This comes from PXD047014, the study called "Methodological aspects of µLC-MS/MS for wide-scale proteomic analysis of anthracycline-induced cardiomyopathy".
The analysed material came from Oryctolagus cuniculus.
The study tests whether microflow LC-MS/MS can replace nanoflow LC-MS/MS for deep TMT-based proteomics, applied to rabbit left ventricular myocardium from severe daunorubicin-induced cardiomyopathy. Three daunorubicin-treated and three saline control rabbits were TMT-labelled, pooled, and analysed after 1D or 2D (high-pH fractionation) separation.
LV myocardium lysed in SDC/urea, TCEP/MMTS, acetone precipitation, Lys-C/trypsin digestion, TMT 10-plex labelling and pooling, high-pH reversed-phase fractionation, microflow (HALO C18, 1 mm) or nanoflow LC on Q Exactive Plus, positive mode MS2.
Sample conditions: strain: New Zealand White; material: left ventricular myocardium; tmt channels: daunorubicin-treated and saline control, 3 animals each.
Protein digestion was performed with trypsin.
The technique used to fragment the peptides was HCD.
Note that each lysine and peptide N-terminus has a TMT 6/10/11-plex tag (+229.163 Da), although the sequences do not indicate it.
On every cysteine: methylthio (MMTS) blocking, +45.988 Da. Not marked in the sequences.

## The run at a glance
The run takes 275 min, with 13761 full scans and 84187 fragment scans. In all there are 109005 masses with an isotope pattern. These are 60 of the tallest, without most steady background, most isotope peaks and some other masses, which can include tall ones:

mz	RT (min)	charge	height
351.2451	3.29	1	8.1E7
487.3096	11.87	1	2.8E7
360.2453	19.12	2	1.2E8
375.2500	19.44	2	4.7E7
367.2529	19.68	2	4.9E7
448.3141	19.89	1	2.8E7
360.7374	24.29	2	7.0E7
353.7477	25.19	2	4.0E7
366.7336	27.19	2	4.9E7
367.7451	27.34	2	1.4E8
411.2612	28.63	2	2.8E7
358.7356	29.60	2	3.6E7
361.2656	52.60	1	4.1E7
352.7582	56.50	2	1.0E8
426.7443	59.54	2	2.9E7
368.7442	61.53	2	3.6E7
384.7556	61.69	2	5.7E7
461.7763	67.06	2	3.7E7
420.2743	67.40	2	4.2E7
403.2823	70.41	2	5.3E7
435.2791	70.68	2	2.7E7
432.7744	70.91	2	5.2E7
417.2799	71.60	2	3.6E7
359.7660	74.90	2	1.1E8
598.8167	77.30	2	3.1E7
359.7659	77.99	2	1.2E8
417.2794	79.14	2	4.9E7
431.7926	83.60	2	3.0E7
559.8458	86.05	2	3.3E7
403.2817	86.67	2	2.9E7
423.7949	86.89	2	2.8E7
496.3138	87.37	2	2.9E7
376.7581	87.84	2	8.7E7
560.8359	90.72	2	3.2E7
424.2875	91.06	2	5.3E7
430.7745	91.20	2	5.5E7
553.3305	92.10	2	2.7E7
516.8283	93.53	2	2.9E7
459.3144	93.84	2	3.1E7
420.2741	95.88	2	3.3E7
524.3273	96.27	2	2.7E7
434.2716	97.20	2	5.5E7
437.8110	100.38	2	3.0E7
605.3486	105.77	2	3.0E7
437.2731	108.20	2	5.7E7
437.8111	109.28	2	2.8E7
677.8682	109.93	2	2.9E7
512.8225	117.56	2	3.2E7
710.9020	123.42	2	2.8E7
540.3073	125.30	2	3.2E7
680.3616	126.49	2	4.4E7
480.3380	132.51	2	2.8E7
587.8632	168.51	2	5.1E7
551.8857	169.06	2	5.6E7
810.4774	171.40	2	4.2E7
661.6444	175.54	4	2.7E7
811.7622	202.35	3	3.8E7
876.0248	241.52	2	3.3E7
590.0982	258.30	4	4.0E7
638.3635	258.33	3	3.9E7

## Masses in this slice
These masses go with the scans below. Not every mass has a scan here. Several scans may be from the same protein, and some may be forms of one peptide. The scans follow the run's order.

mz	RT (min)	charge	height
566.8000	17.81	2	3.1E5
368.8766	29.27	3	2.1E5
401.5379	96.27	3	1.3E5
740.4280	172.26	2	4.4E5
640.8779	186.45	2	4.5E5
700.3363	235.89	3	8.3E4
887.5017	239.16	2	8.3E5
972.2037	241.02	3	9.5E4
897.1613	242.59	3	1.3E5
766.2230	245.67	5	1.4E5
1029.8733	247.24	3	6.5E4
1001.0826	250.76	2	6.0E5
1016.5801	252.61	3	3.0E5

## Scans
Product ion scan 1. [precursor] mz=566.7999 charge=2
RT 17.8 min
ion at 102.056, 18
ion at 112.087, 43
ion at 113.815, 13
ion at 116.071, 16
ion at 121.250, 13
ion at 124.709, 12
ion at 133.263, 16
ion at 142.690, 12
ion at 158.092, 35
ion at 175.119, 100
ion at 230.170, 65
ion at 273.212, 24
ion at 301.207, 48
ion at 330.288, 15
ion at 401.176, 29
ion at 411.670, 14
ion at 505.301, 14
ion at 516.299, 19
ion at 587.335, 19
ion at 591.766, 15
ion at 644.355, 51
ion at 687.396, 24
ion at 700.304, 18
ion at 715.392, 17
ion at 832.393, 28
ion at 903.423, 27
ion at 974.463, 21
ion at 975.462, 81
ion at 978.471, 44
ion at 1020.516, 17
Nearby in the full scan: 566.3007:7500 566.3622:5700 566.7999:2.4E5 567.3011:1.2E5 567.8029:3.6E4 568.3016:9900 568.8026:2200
Peptide matches:
1) AGTGAGAGGER (90%)
Source protein: Alpha-1-syntrophin (SNTA1, Q28626)
Fragment assignments: 102.056 = imm E | 112.087 = imm R-NH3 | 158.092 = y1-NH3 | 175.119 = y1 | 230.170 = cleaved tag | 273.212 = a1 | 301.207 = b1 | 401.176 = y4-NH3 | 516.299 = b4 | 587.335 = b5 | 644.355 = b6 | 687.396 = a7 | 715.392 = b7 | 832.393 = y10

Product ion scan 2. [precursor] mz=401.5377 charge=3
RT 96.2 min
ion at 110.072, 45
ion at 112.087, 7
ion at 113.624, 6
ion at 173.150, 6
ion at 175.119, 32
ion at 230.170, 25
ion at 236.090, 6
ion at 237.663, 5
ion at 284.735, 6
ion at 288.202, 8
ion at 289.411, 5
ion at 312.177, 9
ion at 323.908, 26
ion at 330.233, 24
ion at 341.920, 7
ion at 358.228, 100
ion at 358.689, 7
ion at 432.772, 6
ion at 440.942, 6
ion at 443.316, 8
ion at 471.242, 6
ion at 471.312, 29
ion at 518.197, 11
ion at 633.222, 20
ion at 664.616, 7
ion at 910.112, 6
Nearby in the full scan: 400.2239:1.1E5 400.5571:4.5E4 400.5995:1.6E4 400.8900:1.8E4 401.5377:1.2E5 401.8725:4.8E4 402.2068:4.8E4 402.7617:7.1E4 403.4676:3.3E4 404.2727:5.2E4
Peptide matches:
1) QLVDGCHR (99%)
Source protein: Alpha-1-syntrophin (SNTA1, Q28626)
Fragment assignments: 110.072 = imm H | 112.087 = imm R-NH3 | 175.119 = y1 | 230.170 = cleaved tag | 312.177 = y2 | 330.233 = a1 | 358.228 = b1 | 443.316 = a2 | 471.312 = b2 | 518.197 = y4 | 633.222 = y5

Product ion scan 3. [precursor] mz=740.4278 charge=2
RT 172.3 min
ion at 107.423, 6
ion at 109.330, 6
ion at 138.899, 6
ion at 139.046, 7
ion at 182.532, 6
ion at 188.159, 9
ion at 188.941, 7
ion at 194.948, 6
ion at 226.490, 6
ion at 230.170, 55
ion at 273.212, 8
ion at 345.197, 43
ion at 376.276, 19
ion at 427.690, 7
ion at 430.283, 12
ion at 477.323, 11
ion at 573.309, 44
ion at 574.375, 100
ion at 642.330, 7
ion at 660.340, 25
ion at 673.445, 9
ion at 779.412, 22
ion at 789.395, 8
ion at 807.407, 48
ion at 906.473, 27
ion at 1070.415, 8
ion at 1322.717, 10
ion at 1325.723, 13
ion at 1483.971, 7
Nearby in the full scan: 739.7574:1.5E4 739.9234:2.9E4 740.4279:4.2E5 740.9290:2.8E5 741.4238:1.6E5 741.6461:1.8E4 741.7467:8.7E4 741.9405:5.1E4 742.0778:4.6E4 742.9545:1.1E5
Peptide matches:
1) DIDSFVPTK (99%)
Source protein: Acetyltransferase component of pyruvate dehydrogenase complex (DLAT, G1T9S4)
Fragment assignments: 230.170 = cleaved tag | 345.197 = b1 | 376.276 = y1 | 430.283 = a2 | 477.323 = y2 | 573.309 = b3 | 574.375 = y3 | 642.330 = b4-H2O | 660.340 = b4 | 673.445 = y4 | 779.412 = a5 | 789.395 = b5-H2O | 807.407 = b5 | 906.473 = b6

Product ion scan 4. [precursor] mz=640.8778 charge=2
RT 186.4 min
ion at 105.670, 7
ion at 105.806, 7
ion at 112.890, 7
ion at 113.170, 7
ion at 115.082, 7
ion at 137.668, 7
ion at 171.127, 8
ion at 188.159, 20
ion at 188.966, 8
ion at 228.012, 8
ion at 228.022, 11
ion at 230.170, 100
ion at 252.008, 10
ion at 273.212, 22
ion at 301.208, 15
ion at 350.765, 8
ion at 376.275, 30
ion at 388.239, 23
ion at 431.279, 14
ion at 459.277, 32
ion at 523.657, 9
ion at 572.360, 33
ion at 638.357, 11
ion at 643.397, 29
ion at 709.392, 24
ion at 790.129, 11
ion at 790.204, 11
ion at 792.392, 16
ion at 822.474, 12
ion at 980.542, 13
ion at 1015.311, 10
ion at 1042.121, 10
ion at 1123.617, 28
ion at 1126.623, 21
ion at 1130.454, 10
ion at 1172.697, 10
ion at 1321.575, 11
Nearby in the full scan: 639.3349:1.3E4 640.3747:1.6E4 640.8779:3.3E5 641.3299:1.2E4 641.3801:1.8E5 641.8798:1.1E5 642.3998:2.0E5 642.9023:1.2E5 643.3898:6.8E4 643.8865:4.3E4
Peptide matches:
1) ASALACLK (99%)
Source protein: Acetyltransferase component of pyruvate dehydrogenase complex (DLAT, G1T9S4)
Fragment assignments: 230.170 = cleaved tag | 273.212 = a1 | 301.208 = b1 | 376.275 = y1 | 388.239 = b2 | 431.279 = a3 | 459.277 = b3 | 572.360 = b4 | 638.357 = y3 | 643.397 = b5 | 709.392 = y4 | 792.392 = b6 | 822.474 = y5 | 980.542 = y7

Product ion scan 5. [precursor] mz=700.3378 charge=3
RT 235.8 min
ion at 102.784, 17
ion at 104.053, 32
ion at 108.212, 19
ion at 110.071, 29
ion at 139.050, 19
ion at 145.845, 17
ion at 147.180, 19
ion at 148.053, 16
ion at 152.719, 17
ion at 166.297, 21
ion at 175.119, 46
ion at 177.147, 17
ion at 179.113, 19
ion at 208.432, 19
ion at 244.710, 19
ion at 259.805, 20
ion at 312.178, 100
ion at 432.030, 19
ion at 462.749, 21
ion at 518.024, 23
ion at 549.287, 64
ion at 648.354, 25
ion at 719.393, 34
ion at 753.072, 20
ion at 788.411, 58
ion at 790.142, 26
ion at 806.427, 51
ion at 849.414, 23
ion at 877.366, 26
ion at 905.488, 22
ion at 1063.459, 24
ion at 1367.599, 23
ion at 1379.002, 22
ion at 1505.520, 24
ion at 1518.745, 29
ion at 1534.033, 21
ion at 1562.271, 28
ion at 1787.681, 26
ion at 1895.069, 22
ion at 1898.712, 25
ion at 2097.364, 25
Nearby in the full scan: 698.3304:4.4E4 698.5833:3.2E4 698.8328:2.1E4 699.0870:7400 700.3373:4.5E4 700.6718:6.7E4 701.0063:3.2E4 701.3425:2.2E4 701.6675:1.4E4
Peptide matches:
1) GFDVASVMSVTLSCDHR (99%)
Source protein: Acetyltransferase component of pyruvate dehydrogenase complex (DLAT, G1T9S4)
Fragment assignments: 104.053 = imm M | 110.071 = imm H | 175.119 = y1 | 312.178 = y2 | 549.287 = b3 | 648.354 = b4 | 719.393 = b5 | 788.411 = b6-H2O | 806.427 = b6 | 877.366 = y7 | 905.488 = b7 | 1063.459 = y9

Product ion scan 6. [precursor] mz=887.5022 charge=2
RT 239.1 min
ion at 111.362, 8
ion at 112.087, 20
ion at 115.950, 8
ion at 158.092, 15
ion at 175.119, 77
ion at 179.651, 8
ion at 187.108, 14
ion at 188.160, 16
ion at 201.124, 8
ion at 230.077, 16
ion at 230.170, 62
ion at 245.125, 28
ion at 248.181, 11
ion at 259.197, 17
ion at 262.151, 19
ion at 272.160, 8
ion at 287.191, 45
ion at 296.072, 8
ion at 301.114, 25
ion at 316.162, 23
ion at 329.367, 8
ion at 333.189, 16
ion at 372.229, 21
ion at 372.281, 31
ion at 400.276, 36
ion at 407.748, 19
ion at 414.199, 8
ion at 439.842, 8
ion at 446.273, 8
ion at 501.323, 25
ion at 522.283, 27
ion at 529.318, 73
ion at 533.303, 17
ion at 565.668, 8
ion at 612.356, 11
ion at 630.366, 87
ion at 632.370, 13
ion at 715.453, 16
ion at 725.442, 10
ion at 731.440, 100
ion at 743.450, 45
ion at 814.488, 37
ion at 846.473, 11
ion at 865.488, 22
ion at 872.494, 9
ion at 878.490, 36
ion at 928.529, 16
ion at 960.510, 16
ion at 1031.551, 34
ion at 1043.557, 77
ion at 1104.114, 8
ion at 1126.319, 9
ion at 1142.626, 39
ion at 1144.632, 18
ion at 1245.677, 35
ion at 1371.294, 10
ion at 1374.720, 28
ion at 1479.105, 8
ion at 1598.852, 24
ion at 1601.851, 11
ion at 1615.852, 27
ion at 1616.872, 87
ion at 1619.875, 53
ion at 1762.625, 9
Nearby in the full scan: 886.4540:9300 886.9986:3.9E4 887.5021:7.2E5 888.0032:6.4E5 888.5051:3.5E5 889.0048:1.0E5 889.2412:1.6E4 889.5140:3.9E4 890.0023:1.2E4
Peptide matches:
1) GLETIANDVVSLASR (99%)
Source protein: Acetyltransferase component of pyruvate dehydrogenase complex (DLAT, G1T9S4)
Fragment assignments: 112.087 = imm R-NH3 | 158.092 = y1-NH3 | 175.119 = y1 | 187.108 = int(VS) | 201.124 = int(SL) | 230.077 = int(ND) | 230.170 = cleaved tag | 245.125 = y2-NH3 | 259.197 = a1 | 262.151 = y2 | 272.160 = int(SLA) | 287.191 = b1 | 301.114 = int(AND) | 316.162 = y3-NH3 | 333.189 = y3 | 372.281 = a2 | 400.276 = b2 | 414.199 = int(IAND) | 446.273 = y4 | 501.323 = a3 | 529.318 = b3 | 533.303 = y5 | 612.356 = b4-H2O | 630.366 = b4 | 632.370 = y6 | 715.453 = a5 | 725.442 = b5-H2O | 731.440 = y7 | 743.450 = b5 | 814.488 = b6 | 846.473 = y8 | 878.490 = parent-H2O++ | 928.529 = b7 | 960.510 = y9 | 1031.551 = y10 | 1043.557 = b8 | 1142.626 = b9 | 1144.632 = y11 | 1245.677 = y12 | 1374.720 = y13

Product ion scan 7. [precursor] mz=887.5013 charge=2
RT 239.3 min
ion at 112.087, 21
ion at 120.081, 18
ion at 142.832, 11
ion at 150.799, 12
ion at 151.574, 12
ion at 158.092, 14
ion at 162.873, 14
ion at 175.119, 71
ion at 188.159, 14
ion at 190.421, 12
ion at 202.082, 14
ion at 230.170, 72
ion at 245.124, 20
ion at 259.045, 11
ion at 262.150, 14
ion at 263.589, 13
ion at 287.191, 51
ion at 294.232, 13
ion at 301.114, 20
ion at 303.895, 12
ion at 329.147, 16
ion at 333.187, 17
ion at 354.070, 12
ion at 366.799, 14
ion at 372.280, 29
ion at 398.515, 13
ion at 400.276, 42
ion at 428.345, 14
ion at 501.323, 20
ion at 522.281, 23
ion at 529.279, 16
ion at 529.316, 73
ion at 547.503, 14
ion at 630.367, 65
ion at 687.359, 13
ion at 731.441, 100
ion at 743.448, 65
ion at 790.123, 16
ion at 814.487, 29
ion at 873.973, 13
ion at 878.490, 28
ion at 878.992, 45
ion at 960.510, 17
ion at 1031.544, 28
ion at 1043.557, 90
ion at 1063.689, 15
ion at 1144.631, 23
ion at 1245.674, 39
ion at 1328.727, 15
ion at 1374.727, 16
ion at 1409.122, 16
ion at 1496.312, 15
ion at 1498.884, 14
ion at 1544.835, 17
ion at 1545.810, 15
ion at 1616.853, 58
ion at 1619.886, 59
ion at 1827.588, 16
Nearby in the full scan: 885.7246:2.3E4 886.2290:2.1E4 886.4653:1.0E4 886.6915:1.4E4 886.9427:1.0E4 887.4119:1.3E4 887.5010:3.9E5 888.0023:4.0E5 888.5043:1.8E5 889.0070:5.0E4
The same precursor as scan 6 and at about the same time. Shared peaks include scan 6's y2, y3, y7, y9, y10, y11, y12 and y13.
Peptide matches:
1) GLETIANDVVSLASR (99%)
Source protein: Acetyltransferase component of pyruvate dehydrogenase complex (DLAT, G1T9S4)
Fragment assignments: 112.087 = imm R-NH3 | 158.092 = y1-NH3 | 175.119 = y1 | 230.170 = cleaved tag | 245.124 = y2-NH3 | 262.150 = y2 | 287.191 = b1 | 301.114 = int(AND) | 329.147 = int(NDV) | 333.187 = y3 | 372.280 = a2 | 400.276 = b2 | 501.323 = a3 | 529.316 = b3 | 630.367 = b4 | 731.441 = y7 | 743.448 = b5 | 814.487 = b6 | 878.490 = parent-H2O++ | 878.992 = parent-NH3++ | 960.510 = y9 | 1031.544 = y10 | 1043.557 = b8 | 1144.631 = y11 | 1245.674 = y12 | 1328.727 = b11 | 1374.727 = y13

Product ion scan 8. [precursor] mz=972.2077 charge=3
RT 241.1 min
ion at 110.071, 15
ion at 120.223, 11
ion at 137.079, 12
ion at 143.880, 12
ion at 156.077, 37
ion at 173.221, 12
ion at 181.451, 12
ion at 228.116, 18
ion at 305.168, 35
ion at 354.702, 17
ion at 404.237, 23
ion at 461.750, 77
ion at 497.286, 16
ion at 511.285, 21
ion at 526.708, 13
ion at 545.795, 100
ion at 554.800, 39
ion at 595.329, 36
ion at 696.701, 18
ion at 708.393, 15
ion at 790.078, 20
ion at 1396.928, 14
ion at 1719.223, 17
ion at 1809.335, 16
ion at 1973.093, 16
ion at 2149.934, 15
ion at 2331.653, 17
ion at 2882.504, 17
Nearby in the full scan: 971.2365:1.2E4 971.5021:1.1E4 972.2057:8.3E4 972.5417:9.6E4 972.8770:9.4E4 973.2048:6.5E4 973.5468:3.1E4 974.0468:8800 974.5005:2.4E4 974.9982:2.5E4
Peptide matches:
1) QNHVVDVSVAVSTPAGLITPIVFNAH (90%)
Source protein: Acetyltransferase component of pyruvate dehydrogenase complex (DLAT, G1T9S4)
Fragment assignments: 110.071 = imm H | 156.077 = y1 | 305.168 = b3++ | 354.702 = b4++ | 404.237 = b5++ | 461.750 = b6++ | 511.285 = b7++ | 545.795 = b8-H2O++ | 554.800 = b8++ | 595.329 = b9-H2O++ | 708.393 = b4

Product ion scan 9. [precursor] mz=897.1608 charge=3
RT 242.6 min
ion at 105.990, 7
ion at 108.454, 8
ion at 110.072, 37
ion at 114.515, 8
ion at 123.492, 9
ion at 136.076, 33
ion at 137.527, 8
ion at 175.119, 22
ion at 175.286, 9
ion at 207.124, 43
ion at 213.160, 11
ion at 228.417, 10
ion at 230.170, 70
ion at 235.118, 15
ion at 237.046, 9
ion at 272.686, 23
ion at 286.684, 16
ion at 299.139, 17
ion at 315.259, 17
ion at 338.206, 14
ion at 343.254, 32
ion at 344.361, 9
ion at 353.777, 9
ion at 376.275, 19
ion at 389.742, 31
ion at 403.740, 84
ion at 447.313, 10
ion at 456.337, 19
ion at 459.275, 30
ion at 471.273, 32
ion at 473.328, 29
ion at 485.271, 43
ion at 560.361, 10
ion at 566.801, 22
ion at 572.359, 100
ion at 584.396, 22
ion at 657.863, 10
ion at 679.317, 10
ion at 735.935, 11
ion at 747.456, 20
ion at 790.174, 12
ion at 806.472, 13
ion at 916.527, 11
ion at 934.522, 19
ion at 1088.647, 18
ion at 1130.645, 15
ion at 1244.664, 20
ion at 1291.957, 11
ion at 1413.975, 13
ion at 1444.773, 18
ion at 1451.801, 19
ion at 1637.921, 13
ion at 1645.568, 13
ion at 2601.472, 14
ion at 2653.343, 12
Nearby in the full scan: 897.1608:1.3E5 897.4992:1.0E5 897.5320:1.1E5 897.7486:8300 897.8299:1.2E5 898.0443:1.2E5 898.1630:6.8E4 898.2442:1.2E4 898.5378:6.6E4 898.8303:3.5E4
Peptide matches:
1) QTIPHYYLSIDVNMGEVLLVR (90%)
Source protein: Acetyltransferase component of pyruvate dehydrogenase complex (DLAT, G1T9S4)
Fragment assignments: 110.072 = imm H | 136.076 = imm Y | 175.119 = y1 | 230.170 = cleaved tag | 403.740 = b5++ | 459.275 = b2 | 485.271 = b6++ | 566.801 = b7++ | 572.359 = b3 | 806.472 = b5 | 916.527 = y8 | 1244.664 = y11 | 1444.773 = y13

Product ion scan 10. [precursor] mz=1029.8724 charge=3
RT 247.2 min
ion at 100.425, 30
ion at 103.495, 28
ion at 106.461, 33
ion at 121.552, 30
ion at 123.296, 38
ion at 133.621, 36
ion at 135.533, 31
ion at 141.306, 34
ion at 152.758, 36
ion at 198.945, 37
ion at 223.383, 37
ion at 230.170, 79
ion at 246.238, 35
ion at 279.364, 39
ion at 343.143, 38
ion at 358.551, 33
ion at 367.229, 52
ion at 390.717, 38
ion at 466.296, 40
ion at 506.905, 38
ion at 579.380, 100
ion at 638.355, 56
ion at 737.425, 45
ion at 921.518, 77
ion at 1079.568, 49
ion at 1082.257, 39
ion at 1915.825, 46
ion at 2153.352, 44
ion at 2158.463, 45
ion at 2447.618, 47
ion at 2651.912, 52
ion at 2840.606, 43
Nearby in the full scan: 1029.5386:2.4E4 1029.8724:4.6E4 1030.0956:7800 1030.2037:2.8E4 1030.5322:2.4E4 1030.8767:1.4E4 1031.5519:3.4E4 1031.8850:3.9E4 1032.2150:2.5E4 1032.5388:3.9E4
Peptide matches:
1) HVIPMNPNTDDLFNAVGDGIVLCK picked at isotope +1 (90%)
Source protein: Lymphocyte cytosolic protein 1 (LCP1, G1TET2)
Fragment assignments: 230.170 = cleaved tag | 343.143 = int(PMN) | 367.229 = b1 | 466.296 = b2 | 579.380 = b3 | 638.355 = y3 | 737.425 = y4 | 921.518 = b6 | 1079.568 = y8

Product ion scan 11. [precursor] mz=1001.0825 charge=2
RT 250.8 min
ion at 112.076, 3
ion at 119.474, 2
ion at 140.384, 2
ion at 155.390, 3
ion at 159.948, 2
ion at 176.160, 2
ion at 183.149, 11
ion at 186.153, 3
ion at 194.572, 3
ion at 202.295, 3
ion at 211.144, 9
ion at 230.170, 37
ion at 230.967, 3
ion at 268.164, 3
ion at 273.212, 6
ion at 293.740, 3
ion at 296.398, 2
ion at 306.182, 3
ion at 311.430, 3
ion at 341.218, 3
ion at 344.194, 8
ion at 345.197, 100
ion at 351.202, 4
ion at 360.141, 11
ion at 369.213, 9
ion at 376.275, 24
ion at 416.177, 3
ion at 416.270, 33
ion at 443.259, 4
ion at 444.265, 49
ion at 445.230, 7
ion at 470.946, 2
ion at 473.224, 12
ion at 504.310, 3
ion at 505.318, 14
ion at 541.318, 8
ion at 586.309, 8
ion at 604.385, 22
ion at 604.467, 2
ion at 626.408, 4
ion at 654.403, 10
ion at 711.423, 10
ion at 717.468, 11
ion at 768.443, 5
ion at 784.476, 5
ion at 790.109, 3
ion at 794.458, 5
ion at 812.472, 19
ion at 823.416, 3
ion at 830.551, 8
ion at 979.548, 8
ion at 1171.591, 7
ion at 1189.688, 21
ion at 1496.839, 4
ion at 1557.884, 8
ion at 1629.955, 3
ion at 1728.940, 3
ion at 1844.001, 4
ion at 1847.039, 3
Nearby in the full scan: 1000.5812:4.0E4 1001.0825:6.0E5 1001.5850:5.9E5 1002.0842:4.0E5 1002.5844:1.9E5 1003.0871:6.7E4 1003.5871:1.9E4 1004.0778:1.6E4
Peptide matches:
1) DVPLGTPLCIIVEK (99%)
Source protein: Acetyltransferase component of pyruvate dehydrogenase complex (DLAT, G1T9S4)
Fragment assignments: 183.149 = int(PL-CO) | 211.144 = int(PL) | 230.170 = cleaved tag | 268.164 = int(PLG) | 345.197 = b1 | 360.141 = int(PLC) | 369.213 = int(PLGT) | 376.275 = y1 | 416.270 = a2 | 444.265 = b2 | 473.224 = int(PLCI) | 505.318 = y2 | 541.318 = b3 | 586.309 = int(PLCII) | 604.385 = y3 | 626.408 = a4 | 654.403 = b4 | 711.423 = b5 | 717.468 = y4 | 784.476 = a6 | 794.458 = b6-H2O | 812.472 = b6 | 830.551 = y5 | 979.548 = y6 | 1189.688 = y8 | 1496.839 = b12 | 1557.884 = y12

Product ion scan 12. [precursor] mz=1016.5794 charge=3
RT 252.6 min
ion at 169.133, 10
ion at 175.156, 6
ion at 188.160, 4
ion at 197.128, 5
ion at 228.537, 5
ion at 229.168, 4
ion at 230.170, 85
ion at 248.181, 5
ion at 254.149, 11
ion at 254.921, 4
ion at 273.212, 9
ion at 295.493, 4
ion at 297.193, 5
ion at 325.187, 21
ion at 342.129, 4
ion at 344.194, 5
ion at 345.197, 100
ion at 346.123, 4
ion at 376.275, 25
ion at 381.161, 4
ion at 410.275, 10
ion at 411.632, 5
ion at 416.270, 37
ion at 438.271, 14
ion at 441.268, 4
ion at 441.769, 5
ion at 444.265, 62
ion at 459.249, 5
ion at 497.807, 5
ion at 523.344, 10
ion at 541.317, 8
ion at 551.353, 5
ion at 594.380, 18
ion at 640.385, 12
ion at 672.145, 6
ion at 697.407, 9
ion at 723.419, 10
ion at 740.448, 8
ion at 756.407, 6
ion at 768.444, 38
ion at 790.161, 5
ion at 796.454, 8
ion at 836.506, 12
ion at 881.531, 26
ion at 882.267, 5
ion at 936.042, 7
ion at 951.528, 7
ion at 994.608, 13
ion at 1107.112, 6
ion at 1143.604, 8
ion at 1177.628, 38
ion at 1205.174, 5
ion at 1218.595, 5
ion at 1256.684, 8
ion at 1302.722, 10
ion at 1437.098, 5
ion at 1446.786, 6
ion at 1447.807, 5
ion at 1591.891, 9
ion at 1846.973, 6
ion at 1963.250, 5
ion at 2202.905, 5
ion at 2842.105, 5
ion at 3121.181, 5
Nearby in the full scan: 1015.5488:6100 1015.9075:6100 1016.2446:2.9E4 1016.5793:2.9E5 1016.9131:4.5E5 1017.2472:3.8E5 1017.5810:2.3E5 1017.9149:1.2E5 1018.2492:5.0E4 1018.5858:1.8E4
Peptide matches:
1) DVPVGAIICITVGKPEDIEAFK (99%)
Source protein: Acetyltransferase component of pyruvate dehydrogenase complex (DLAT, G1T9S4)
Fragment assignments: 169.133 = int(VP-CO) | 197.128 = int(VP) | 230.170 = cleaved tag | 254.149 = int(PVG) | 325.187 = int(PVGA) | 342.129 = int(PED) | 345.197 = b1 | 376.275 = y1 | 416.270 = a2 | 438.271 = int(PVGAI) | 444.265 = b2 | 523.344 = y2 | 541.317 = b3 | 551.353 = int(PVGAII) | 594.380 = y3 | 640.385 = b4 | 697.407 = b5 | 723.419 = y4 | 740.448 = a6 | 768.444 = b6 | 796.454 = y10++ | 836.506 = y5 | 881.531 = b7 | 936.042 = b14++ | 951.528 = y6 | 994.608 = b8 | 1143.604 = b9 | 1177.628 = y8 | 1256.684 = b10 | 1302.722 = y20++ | 1591.891 = y10

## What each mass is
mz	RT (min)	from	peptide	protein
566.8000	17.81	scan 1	AGTGAGAGGER	SNTA1
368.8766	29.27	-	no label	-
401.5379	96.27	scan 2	QLVDGCHR	SNTA1
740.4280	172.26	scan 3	DIDSFVPTK	DLAT
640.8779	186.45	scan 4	ASALACLK	DLAT
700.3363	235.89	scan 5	GFDVASVMSVTLSCDHR	DLAT
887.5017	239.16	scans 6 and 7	GLETIANDVVSLASR	DLAT
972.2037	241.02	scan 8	QNHVVDVSVAVSTPAGLITPIVFNAH	DLAT
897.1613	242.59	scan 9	QTIPHYYLSIDVNMGEVLLVR	DLAT
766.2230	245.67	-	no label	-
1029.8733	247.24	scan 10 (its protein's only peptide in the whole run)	HVIPMNPNTDDLFNAVGDGIVLCK picked at isotope +1	LCP1 (rests on one peptide)
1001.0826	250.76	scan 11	DVPLGTPLCIIVEK	DLAT
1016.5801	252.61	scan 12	DVPVGAIICITVGKPEDIEAFK	DLAT

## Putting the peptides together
- Scans 1 and 2: 2 peptides of Alpha-1-syntrophin (SNTA1, Q28626). These scans cover residues 17-27 and 395-402 of its 505 residues.
- Scans 3, 4, 5, 6, 7, 8, 9, 11 and 12: 8 peptides of Acetyltransferase component of pyruvate dehydrogenase complex (DLAT, G1T9S4). These scans cover residues 156-177, 282-295, 387-395, 440-460, 482-489, 504-529, 532-546 and 604-620 of its 646 residues.